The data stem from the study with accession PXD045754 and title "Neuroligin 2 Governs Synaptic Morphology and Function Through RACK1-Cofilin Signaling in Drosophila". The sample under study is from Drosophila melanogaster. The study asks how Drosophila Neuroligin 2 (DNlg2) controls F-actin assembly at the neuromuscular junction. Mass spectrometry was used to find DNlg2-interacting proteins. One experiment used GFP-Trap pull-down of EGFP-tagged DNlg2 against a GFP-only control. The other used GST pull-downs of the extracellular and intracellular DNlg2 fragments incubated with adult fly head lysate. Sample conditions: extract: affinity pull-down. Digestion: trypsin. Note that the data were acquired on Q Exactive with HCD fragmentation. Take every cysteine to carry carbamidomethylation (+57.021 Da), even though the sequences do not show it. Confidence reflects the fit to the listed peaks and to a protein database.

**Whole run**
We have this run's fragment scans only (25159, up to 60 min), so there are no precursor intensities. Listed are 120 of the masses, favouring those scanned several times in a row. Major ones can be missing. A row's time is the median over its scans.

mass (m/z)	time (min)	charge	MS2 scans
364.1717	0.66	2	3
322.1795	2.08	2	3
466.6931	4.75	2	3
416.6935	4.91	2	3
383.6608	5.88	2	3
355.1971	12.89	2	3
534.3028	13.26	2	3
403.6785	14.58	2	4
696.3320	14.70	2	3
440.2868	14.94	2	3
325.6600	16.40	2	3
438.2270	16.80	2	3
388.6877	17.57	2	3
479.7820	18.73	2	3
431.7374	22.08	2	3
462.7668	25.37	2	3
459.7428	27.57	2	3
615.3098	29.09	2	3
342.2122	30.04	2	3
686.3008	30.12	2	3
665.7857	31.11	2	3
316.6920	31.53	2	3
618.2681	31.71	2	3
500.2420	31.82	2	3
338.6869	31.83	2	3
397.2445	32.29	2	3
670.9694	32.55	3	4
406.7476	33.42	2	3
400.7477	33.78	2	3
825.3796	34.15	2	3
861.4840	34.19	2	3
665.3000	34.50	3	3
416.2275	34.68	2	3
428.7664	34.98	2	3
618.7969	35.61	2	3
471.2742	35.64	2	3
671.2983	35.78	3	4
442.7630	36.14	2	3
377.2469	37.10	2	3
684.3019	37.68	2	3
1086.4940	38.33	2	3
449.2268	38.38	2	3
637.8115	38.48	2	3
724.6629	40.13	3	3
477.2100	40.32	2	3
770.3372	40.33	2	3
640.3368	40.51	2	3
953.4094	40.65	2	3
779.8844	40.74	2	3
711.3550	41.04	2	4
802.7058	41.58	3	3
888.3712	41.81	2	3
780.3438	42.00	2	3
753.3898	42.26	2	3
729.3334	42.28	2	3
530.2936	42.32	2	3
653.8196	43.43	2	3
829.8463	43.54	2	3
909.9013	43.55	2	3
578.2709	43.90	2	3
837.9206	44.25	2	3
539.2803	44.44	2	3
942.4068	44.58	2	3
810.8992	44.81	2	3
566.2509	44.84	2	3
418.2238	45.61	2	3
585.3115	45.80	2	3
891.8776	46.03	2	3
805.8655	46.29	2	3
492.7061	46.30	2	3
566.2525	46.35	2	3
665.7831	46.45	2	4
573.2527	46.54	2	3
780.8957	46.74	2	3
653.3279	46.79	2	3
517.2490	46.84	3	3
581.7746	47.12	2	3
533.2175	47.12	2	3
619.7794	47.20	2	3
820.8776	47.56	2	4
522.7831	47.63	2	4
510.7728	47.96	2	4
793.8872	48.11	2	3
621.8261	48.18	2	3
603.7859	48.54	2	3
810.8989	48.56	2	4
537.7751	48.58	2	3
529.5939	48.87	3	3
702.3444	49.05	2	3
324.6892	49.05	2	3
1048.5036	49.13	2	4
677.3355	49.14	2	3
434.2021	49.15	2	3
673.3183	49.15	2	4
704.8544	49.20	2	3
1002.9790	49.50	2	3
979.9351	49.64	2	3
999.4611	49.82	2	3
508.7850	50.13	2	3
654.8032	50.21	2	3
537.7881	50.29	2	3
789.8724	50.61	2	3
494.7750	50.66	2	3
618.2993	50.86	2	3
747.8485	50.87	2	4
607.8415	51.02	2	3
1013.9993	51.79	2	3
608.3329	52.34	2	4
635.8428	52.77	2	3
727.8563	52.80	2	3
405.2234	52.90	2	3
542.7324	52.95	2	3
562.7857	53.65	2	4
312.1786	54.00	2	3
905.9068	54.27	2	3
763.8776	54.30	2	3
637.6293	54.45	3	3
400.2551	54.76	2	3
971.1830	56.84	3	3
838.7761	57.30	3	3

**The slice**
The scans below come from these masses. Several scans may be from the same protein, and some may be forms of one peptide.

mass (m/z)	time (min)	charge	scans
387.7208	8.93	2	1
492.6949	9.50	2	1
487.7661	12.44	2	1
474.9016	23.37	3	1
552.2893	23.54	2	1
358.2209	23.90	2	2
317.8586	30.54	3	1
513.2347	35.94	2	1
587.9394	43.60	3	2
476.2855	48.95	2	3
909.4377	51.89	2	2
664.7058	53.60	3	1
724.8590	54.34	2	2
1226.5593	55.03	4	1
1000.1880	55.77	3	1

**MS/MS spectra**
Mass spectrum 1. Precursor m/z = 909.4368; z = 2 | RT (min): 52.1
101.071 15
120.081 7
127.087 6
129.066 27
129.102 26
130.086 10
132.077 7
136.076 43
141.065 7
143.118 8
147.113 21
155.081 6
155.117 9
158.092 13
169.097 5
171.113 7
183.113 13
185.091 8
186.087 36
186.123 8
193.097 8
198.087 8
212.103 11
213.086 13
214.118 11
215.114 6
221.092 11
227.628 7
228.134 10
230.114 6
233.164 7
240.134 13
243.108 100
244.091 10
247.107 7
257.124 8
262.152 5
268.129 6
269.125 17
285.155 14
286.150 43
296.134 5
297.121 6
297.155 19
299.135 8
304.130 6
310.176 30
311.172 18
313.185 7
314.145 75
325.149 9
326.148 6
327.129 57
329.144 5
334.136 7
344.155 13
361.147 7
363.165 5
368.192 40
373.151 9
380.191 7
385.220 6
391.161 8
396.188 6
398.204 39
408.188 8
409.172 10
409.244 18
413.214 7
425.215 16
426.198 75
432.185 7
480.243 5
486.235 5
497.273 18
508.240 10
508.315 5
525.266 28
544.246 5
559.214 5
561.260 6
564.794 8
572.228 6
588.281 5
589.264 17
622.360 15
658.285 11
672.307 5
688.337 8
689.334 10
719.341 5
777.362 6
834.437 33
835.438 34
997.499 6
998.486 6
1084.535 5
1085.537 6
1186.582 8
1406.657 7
Peptide: GANAVGYTSYPDNVVYK
Posterior probability: 0.99
Other contenders: none
Peak labels:
243.108  b(3)
314.145  b(4)
426.198  int(PDNV)
327.129  int(PDN)
136.076  imm. Y
286.150  a(4)
835.438  y(7) 13C
834.437  y(7)
310.176  y(2)
525.266  int(PDNVV)
129.066  b(2)
129.102  y(1)-H2O
147.113  y(1)
409.244  y(3)
101.071  a(2)
622.360  y(5)
285.155  int(NAV)
130.086  y(1)-NH3
409.172  int(GYTS)
228.134  int(AVG)
257.124  int(ANA)
413.214  b(5)
313.185  int(NVV)
396.188  b(5)-NH3
215.114  a(3)
1085.537  y(9) 13C
385.220  a(5)
297.121  b(4)-NH3
997.499  y(8)
296.134  b(4)-H2O
508.315  y(4)
329.144  int(DNV)
1084.535  y(9)

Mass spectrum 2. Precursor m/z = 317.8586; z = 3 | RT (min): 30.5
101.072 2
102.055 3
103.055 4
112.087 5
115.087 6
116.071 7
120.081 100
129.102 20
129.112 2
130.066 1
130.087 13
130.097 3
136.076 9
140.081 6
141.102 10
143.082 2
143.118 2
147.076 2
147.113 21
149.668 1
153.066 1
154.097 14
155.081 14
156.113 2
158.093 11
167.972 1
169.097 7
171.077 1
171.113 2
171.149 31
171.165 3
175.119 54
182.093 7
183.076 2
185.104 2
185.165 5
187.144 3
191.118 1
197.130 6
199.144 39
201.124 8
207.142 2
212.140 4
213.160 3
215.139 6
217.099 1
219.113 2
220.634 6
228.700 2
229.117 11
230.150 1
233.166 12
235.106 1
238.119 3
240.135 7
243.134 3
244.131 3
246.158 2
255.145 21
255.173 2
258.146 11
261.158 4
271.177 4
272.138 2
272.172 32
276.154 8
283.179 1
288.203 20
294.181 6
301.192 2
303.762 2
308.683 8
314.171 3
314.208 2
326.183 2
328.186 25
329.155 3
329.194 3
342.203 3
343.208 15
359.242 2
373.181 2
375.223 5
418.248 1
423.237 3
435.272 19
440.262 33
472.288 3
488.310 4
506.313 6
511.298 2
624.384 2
Peptide: VVEIAPAPR
Posterior probability: 0.99
Other contenders: none
Peak labels:
175.119  y(1)
199.144  b(2)
440.262  y(4)
272.172  y(2)
171.149  a(2)
328.186  b(3)
255.145  y(2)-NH3
343.208  y(3)
158.093  y(1)-NH3
240.135  int(APA)
220.634  y(4)²⁺
112.087  imm. R-NH3
342.203  int(VEI)
314.171  int(EIA)
423.237  y(4)-NH3
102.055  imm. E
511.298  y(5)
326.183  y(3)-NH3
129.112  imm. R
624.384  y(6)

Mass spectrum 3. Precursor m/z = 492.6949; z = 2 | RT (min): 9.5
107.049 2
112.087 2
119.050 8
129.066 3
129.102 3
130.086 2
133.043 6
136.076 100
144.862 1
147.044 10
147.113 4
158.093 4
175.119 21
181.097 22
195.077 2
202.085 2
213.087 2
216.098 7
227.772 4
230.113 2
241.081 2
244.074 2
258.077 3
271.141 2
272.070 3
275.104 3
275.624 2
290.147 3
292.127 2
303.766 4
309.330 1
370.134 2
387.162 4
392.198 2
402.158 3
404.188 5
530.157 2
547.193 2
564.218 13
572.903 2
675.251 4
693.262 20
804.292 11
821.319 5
Peptide: YQECNDR
Posterior probability: 0.99
Other contenders: none
Peak labels:
136.076  imm. Y
175.119  y(1)
693.262  y(5)
564.218  y(4)
804.292  y(6)-NH3
133.043  imm. C(cam)
404.188  y(3)
821.319  y(6)
675.251  y(5)-H2O
158.093  y(1)-NH3
387.162  y(3)-NH3
402.158  y(6)-H2O²⁺
290.147  y(2)
275.104  b(2)-NH3
112.087  imm. R-NH3
547.193  y(4)-NH3
292.127  b(2)

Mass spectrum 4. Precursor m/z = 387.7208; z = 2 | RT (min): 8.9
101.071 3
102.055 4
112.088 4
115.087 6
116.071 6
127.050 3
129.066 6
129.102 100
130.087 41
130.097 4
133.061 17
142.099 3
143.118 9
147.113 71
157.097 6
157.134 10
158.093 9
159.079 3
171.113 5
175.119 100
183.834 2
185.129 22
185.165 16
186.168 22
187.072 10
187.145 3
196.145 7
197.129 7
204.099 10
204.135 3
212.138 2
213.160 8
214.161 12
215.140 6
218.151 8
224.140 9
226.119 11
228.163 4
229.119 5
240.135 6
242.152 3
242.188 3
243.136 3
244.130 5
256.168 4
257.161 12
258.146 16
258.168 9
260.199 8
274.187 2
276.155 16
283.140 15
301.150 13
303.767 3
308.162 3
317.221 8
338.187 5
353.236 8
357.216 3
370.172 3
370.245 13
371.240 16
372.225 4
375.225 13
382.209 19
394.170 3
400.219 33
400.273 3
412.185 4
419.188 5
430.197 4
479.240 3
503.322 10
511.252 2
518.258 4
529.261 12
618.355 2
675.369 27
Peptide: VGDKVEK
Posterior probability: 0.99
Other contenders: none
Peak labels:
129.102  a(2)
147.113  y(1)
130.087  y(1)-NH3
400.219  b(4)
675.369  y(6)
382.209  b(4)-H2O
258.146  y(2)-H2O
276.155  y(2)
375.225  y(3)
301.150  int(GDK)
503.322  y(4)
157.097  b(2)
338.187  y(6)²⁺
229.119  int(VE)
244.130  a(3)
372.225  a(4)
102.055  imm. E
357.216  y(3)-H2O

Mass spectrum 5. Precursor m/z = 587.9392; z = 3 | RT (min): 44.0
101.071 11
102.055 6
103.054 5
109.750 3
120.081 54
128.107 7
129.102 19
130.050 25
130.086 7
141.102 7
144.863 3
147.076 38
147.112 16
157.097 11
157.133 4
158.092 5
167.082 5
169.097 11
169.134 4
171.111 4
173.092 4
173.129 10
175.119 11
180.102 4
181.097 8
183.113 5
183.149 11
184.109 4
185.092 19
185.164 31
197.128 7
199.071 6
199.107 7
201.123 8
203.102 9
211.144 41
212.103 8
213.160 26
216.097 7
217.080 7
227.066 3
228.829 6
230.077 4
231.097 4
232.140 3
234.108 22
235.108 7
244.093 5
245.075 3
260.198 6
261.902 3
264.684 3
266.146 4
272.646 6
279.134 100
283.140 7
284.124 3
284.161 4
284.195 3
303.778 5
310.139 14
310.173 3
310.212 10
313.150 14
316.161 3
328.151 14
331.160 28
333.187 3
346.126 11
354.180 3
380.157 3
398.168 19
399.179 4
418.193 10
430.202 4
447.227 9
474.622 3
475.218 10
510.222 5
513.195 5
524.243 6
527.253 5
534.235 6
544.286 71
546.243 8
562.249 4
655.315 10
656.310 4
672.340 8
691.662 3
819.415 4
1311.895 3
Peptide: VTTEDPANDFQPNTGR
Posterior probability: 0.99
Other contenders: none
Peak labels:
544.286  y(5)
120.081  imm. F
398.168  int(DPAN)
313.150  int(PNT)
346.126  int(TED)
101.071  imm. Q
175.119  y(1)
655.315  y(6)-NH3
173.129  a(2)
447.227  y(4)
672.340  y(6)
201.123  b(2)
546.243  b(5)
283.140  int(PAN)
272.646  y(5)²⁺
102.055  imm. E
527.253  y(5)-NH3
183.113  b(2)-H2O
158.092  y(1)-NH3
430.202  y(4)-NH3
284.161  b(3)-H2O
819.415  y(7)
232.140  y(2)
284.124  int(DPA)
316.161  y(3)-NH3
333.187  y(3)

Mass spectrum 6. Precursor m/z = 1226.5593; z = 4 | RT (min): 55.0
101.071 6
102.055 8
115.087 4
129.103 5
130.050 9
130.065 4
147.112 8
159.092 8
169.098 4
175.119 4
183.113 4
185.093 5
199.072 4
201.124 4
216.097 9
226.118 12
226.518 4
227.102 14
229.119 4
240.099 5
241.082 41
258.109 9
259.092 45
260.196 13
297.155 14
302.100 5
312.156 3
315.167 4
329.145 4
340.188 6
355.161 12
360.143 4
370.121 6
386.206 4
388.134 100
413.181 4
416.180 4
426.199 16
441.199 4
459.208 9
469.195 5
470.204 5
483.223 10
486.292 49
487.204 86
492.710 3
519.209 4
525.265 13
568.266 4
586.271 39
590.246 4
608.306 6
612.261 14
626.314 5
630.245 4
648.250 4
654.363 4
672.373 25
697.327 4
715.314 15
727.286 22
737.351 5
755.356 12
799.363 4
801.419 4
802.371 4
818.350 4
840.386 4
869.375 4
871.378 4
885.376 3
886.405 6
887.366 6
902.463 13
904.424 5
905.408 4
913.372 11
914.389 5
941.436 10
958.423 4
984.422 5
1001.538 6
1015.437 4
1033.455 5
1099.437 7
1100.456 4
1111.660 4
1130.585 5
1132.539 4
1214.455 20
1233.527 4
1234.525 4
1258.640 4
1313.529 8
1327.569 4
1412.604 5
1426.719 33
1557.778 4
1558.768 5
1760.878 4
Peptide: unidentified

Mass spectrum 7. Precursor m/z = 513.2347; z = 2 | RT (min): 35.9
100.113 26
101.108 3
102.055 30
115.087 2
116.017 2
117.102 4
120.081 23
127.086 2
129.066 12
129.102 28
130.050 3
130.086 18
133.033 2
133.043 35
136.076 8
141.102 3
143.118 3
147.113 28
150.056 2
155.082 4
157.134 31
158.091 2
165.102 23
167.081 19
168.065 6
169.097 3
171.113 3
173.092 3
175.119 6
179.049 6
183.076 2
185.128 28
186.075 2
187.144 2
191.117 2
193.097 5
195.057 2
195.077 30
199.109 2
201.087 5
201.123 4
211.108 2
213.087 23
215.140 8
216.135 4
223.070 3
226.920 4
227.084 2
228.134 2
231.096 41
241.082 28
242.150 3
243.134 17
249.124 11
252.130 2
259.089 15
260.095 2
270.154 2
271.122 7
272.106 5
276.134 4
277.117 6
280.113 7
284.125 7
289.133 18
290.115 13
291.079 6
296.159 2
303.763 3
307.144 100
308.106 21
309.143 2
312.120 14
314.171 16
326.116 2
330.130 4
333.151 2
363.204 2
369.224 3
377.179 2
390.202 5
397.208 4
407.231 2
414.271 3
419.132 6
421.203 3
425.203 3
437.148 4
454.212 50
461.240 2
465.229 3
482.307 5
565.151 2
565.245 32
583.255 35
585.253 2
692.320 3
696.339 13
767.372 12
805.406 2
Peptide: EEALEFCK
Posterior probability: 0.99
Other contenders: none
Peak labels:
307.144  y(2)
454.212  y(3)
231.096  a(2)
583.255  y(4)
133.043  imm. C(cam)
565.245  y(4)-H2O
157.134  int(AL-CO)
102.055  a(1)
147.113  y(1)
185.128  int(AL)
241.082  b(2)-H2O
129.102  y(1)-H2O
120.081  imm. F
308.106  int(FC)
289.133  y(2)-H2O
130.086  y(1)-NH3
243.134  int(LE)
314.171  int(EAL)
312.120  b(3)-H2O
696.339  y(5)
290.115  y(2)-NH3
767.372  y(6)
249.124  int(EF-CO)
215.140  int(LE-CO)
280.113  int(FC-CO)
277.117  int(EF)
201.087  int(EA)
390.202  int(LEF)
437.148  int(EFC)
330.130  b(3)
173.092  int(EA-CO)
425.203  b(4)-H2O
101.108  imm. K
296.159  int(EAL-H2O)
461.240  int(ALEF)
183.076  int(EA-H2O)

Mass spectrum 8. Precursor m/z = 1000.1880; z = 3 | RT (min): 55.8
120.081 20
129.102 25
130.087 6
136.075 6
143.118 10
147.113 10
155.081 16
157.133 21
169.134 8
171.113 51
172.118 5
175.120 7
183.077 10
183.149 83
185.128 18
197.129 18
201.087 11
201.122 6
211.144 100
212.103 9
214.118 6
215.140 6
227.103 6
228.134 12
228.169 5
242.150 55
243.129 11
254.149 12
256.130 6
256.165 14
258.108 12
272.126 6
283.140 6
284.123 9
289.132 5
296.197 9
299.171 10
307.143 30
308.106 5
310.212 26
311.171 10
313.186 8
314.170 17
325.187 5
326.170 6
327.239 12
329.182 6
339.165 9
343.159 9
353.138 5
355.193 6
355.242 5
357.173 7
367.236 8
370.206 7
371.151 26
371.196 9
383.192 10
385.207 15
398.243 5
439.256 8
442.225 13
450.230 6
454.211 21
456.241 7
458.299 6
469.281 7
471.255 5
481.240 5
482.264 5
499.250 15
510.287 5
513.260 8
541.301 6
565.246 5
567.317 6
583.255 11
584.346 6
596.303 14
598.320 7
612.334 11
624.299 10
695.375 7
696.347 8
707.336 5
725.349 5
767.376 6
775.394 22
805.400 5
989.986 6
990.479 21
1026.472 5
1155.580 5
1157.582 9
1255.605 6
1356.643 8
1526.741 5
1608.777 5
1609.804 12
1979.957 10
Relative to scan 7, this peptide measures about 1973.09 Da heavier. Recurring here: scan 7's y(1), y(2), y(3), y(4) and y(6).
Peptide: VAAIEAGVPIVPGTDGPVTTKEEALEFCK
Posterior probability: 0.90
Other contenders: none
Peak labels:
242.150  b(3)
171.113  b(2)
307.143  y(2)
310.212  int(VPI)
129.102  y(1)-H2O
454.211  y(3)
120.081  imm. F
314.170  int(AIE)
385.207  int(AAIE)
256.165  int(AAI)
228.134  int(AGV)
258.108  int(EAG)
254.149  int(GVP)
583.255  y(4)
612.334  b(7)
143.118  a(2)
147.113  y(1)
367.236  int(GVPI)
256.130  int(PGT)
767.376  y(6)
130.087  y(1)-NH3
172.118  b(2) 13C
325.187  int(AGVP)
289.132  y(2)-H2O
565.246  y(4)-H2O
1608.777  y(14)

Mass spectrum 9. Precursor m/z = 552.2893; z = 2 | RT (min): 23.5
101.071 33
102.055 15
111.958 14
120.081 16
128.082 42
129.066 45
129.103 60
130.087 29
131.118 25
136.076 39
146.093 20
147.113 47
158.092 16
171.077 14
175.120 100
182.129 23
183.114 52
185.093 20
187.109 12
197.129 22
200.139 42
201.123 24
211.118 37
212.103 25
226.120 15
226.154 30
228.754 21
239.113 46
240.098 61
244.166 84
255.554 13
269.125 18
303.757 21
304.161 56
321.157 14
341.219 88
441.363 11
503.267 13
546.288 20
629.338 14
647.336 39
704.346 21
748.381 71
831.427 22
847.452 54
Peptide: QQVTTLEER
Posterior probability: 0.99
Other contenders: none
Peak labels:
175.120  y(1)
748.381  y(6)
240.098  b(2)-NH3
304.161  y(2)
847.452  y(7)
239.113  b(2)-H2O
647.336  y(5)
101.071  a(1)
546.288  y(4)
158.092  y(1)-NH3
102.055  imm. E

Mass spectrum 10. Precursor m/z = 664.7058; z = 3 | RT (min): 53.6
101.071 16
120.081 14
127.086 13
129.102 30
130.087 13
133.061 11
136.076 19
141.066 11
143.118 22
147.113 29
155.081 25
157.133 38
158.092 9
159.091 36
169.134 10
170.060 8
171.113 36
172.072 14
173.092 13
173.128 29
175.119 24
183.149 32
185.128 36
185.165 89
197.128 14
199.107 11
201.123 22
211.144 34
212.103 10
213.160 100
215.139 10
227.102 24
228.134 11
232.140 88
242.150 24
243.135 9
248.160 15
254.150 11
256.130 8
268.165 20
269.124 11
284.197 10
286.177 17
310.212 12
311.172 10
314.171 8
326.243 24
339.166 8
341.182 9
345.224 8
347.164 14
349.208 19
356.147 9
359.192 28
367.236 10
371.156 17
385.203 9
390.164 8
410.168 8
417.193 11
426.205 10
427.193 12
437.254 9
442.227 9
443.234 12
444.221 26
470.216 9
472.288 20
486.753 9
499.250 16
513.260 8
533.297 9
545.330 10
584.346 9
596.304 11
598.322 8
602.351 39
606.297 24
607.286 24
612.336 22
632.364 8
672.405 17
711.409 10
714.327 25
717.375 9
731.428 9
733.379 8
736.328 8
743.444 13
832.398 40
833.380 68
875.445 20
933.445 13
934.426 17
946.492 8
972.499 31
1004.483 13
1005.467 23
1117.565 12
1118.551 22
Against scan 8, the neutral mass is about 1006.45 Da lighter. Shared peaks include scan 8's b(2), b(3), b(7) and y(1).
Peptide: VAAIEAGVPIVPGTDGPVTTK
Posterior probability: 0.99
Other contenders: none
Peak labels:
602.351  y(6)
171.113  b(2)
972.499  y(10)
129.102  y(1)-H2O
147.113  y(1)
359.192  y(7)²⁺
242.150  b(3)
143.118  a(2)
612.336  b(7)
875.445  y(9)
349.208  y(3)
248.160  y(2)
130.087  y(1)-NH3
545.330  y(5)
711.409  b(8)
486.753  y(10)²⁺
717.375  y(7)
584.346  y(6)-H2O
Likely interfering peptide: IVLATPEYPNGR, charge 2, m/z 665.36; its peaks: y(1) 175.119, b(2) 213.160, y(2) 232.140, b(3) 326.243, y(4) 443.234, y(5) 606.297, y(7) 832.398, y(8) 933.445, y(9) 1004.483, y(10) 1117.565

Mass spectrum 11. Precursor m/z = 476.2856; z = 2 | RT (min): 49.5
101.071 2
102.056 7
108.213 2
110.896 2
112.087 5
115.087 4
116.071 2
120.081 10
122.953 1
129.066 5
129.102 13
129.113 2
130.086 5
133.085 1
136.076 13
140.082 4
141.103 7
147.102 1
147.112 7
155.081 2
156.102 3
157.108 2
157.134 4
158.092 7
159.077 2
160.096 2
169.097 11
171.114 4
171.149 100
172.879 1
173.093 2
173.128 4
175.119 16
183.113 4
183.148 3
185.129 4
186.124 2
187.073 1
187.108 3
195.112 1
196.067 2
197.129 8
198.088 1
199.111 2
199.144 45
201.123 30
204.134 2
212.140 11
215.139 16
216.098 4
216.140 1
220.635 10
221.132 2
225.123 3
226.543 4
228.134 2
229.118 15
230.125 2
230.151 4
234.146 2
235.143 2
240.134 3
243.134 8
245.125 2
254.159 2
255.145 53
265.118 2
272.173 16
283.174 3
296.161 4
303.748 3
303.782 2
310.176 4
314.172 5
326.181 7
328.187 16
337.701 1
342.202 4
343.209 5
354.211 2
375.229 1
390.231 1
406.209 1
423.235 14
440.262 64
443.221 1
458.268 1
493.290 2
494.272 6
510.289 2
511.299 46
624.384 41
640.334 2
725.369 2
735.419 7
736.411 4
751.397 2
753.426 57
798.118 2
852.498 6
The same neutral mass as scan 2, at another charge, but 19 min later. Shared peaks include that scan's b(3), y(1), y(2), y(3), y(4), y(4)²⁺, y(5) and y(6).
Peptide: VVEIAPAPR
Posterior probability: 0.99
Other contenders: none
Peak labels:
171.149  a(2)
440.262  y(4)
753.426  y(7)
255.145  y(2)-NH3
511.299  y(5)
199.144  b(2)
624.384  y(6)
201.123  int(VE-CO)
215.139  int(EI-CO)
272.173  y(2)
328.187  b(3)
175.119  y(1)
229.118  int(VE)
423.235  y(4)-NH3
169.097  int(AP)
220.635  y(4)²⁺
243.134  int(EI)
141.103  int(AP-CO)
326.181  y(3)-NH3
735.419  y(7)-H2O
102.056  imm. E
158.092  y(1)-NH3
852.498  y(8)
494.272  y(5)-NH3
343.209  y(3)
112.087  imm. R-NH3
314.172  int(EIA)
310.176  b(3)-H2O
296.161  int(EIA-H2O)
157.134  int(IA-CO)
342.202  int(VEI)
185.129  int(IA)
225.123  int(EI-H2O)
240.134  int(APA)
129.113  imm. R
157.108  y(1)-H2O
254.159  y(2)-H2O

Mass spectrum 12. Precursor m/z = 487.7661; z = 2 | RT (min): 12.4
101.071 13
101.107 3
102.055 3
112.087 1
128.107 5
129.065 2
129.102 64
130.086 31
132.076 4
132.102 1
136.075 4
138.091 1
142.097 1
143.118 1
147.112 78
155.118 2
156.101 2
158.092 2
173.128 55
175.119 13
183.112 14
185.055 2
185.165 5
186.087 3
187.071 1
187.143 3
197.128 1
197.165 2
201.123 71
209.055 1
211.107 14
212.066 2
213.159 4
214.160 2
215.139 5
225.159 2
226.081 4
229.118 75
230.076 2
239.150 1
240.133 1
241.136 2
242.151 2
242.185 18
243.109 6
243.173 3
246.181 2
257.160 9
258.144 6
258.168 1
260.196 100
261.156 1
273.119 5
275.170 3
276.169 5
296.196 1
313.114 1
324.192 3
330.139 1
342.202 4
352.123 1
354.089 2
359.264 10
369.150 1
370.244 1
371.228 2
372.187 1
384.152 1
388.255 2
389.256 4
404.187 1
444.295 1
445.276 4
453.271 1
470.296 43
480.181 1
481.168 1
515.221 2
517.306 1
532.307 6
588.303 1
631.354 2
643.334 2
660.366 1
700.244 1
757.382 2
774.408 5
Peptide: TVNQSGQLK
Posterior probability: 0.99
Other contenders: none
Peak labels:
260.196  y(2)
147.112  y(1)
201.123  b(2)
129.102  y(1)-H2O
173.128  a(2)
130.086  y(1)-NH3
242.185  y(2)-H2O
183.112  b(2)-H2O
101.071  imm. Q
243.109  int(NQ)
258.144  y(5)-NH3²⁺
532.307  y(5)
273.119  int(QSG)
774.408  y(7)
445.276  y(4)
186.087  int(GQ)
101.107  imm. K
158.092  int(GQ-CO)
643.334  y(6)-NH3
242.151  int(QL)
757.382  y(7)-NH3
371.228  y(3)-NH3
388.255  y(3)
370.244  y(3)-H2O
660.366  y(6)
330.139  int(NQS)

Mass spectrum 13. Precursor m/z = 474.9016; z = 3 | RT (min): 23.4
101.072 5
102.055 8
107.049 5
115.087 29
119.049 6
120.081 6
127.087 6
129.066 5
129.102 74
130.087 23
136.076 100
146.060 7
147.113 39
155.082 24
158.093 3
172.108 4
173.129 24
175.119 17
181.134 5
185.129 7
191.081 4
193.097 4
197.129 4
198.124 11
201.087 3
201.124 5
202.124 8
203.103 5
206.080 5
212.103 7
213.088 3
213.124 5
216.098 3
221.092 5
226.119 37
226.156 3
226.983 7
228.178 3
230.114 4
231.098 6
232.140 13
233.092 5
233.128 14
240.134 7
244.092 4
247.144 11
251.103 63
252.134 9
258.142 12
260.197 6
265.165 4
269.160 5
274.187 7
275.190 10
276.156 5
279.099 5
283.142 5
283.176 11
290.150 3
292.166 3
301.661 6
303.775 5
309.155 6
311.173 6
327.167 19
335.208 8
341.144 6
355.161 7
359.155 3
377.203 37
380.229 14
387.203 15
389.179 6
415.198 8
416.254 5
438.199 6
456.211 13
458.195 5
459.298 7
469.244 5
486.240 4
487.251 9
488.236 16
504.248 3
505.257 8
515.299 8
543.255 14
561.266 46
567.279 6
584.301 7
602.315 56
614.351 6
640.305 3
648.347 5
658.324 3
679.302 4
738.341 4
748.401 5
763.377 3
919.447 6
Peptide: DYKPGPYPQTEK
Posterior probability: 0.99
Other contenders: none
Peak labels:
136.076  imm. Y
129.102  y(1)-H2O
251.103  a(2)
602.315  y(5)
561.266  b(5)
147.113  y(1)
377.203  y(3)
226.119  int(PQ)
155.082  int(PG)
130.087  y(1)-NH3
327.167  int(PQT)
488.236  y(4)-NH3
543.255  b(5)-H2O
380.229  int(KPGP)
456.211  int(PQTE)
258.142  y(2)-H2O
283.176  int(KPG)
198.124  int(PQ-CO)
487.251  y(4)-H2O
252.134  int(PGP)
415.198  int(PGPY)
505.257  y(4)
102.055  imm. E
212.103  int(QT-H2O)
584.301  y(5)-H2O
231.098  int(TE)
389.179  b(3)-H2O
341.144  int(QTE-H2O)
301.661  y(5)²⁺
309.155  int(PQT-H2O)
127.087  int(PG-CO)
919.447  y(8)
279.099  b(2)
203.103  int(TE-CO)
276.156  y(2)
101.072  imm. Q
230.114  int(QT)
486.240  b(4)-H2O
213.088  int(TE-H2O)
504.248  b(4)
658.324  b(6)
640.305  b(6)-H2O
226.156  int(KP)
292.166  int(YK)
359.155  int(QTE)

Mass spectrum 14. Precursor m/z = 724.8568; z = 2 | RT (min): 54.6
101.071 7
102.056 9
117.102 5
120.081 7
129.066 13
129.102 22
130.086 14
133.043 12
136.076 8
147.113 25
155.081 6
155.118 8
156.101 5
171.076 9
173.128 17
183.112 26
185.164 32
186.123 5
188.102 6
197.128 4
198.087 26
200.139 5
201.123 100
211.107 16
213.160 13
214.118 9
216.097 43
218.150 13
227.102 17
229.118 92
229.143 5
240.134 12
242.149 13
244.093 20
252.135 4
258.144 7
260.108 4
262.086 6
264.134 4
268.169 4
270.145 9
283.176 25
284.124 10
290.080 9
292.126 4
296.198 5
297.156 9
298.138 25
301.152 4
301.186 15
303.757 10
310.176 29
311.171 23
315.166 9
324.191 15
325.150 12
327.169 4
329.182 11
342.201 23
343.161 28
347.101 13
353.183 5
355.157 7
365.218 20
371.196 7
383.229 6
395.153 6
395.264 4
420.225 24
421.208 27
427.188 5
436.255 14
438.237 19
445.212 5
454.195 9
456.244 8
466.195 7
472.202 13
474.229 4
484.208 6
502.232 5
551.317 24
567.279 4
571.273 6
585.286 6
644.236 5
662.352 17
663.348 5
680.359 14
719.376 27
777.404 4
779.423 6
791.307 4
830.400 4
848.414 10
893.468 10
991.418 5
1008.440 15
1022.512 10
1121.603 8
Peptide: EVLVCEGPEAFAK
Posterior probability: 0.99
Other contenders: none
Peak labels:
201.123  a(2)
229.118  b(2)
719.376  y(7)
147.113  y(1)
298.138  int(PEA)
342.201  b(3)
129.102  y(1)-H2O
365.218  y(3)
662.352  y(6)
211.107  b(2)-H2O
324.191  b(3)-H2O
1008.440  y(9)
130.086  y(1)-NH3
436.255  y(4)
347.101  int(CEG)
218.150  y(2)
133.043  imm. C(cam)
284.124  int(EGP)
848.414  y(8)
102.056  a(1)
120.081  imm. F
502.232  int(LVCE)
991.418  y(9)-NH3
200.139  y(2)-H2O
445.212  int(PEAF)
830.400  y(8)-H2O
Likely interfering peptide: AGSLVENVEIQYK, charge 2, m/z 725.38; its peaks: b(2) 129.066, b(3) 216.097, y(2) 310.176, b(4) 329.182, y(3) 438.237, y(4) 551.317, y(5) 680.359, y(7) 893.468, y(8) 1022.512

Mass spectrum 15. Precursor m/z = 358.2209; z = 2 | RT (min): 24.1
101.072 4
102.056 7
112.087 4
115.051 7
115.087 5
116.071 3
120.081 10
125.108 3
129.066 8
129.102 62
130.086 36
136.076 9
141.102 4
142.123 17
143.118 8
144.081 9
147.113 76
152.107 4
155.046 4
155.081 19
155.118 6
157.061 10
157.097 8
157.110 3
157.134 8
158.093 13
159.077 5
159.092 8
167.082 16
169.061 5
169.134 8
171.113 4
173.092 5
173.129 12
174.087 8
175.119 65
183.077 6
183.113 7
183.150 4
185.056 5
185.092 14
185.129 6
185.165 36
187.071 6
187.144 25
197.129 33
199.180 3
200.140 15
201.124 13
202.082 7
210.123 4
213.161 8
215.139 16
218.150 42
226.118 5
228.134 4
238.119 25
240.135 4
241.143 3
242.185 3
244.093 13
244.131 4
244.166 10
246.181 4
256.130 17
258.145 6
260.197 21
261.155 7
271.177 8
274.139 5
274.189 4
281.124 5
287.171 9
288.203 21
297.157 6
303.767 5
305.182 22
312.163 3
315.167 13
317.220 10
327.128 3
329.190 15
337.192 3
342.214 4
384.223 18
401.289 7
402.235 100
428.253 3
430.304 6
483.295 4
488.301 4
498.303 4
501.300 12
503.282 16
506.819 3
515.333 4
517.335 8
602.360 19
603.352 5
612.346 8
Peptide: ITVPSAK
Posterior probability: 0.99
Other contenders: none
Peak labels:
402.235  y(4)
147.113  y(1)
129.102  y(1)-H2O
218.150  y(2)
130.086  y(1)-NH3
197.129  b(2)-H2O
187.144  a(2)
238.119  int(PSA-H2O)
305.182  y(3)
384.223  y(4)-H2O
256.130  int(PSA)
215.139  b(2)
200.140  y(2)-H2O
201.124  y(2)-NH3
501.300  y(5)
287.171  y(3)-H2O
483.295  y(5)-H2O

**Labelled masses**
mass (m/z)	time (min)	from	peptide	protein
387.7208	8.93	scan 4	VGDKVEK	Pcb
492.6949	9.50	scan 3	YQECNDR	RH21839p (D2NUK7)
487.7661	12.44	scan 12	TVNQSGQLK	Mgtor
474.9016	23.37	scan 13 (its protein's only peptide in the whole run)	DYKPGPYPQTEK	RE31024p (C7LAB3) (rests on one peptide)
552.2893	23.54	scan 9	QQVTTLEER	Mgtor
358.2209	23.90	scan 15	ITVPSAK	l(2)tid
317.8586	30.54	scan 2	VVEIAPAPR	Pcb
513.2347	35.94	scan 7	EEALEFCK	Pcb
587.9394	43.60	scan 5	VTTEDPANDFQPNTGR	Pcb
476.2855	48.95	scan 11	VVEIAPAPR	Pcb
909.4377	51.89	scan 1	GANAVGYTSYPDNVVYK	Pcb
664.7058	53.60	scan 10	VAAIEAGVPIVPGTDGPVTTK	Pcb
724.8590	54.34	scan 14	EVLVCEGPEAFAK	Pcb
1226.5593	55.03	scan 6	not assigned	-
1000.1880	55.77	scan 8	VAAIEAGVPIVPGTDGPVTTKEEALEFCK	Pcb

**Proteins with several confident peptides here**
- Scans 1, 2, 4, 5, 7, 8, 10, 11 and 14: 8 peptides of Pyruvate carboxylase (Pcb, Q0E9E2). These scans cover residues 159-187, 276-284, 380-395, 562-574, 664-680 and 1146-1152 of its 1197 residues.
- Scans 9 and 12: 2 peptides of Nucleoprotein TPR (Mgtor, A1Z8P9). These scans cover residues 735-743 and 1025-1033 of its 2346 residues.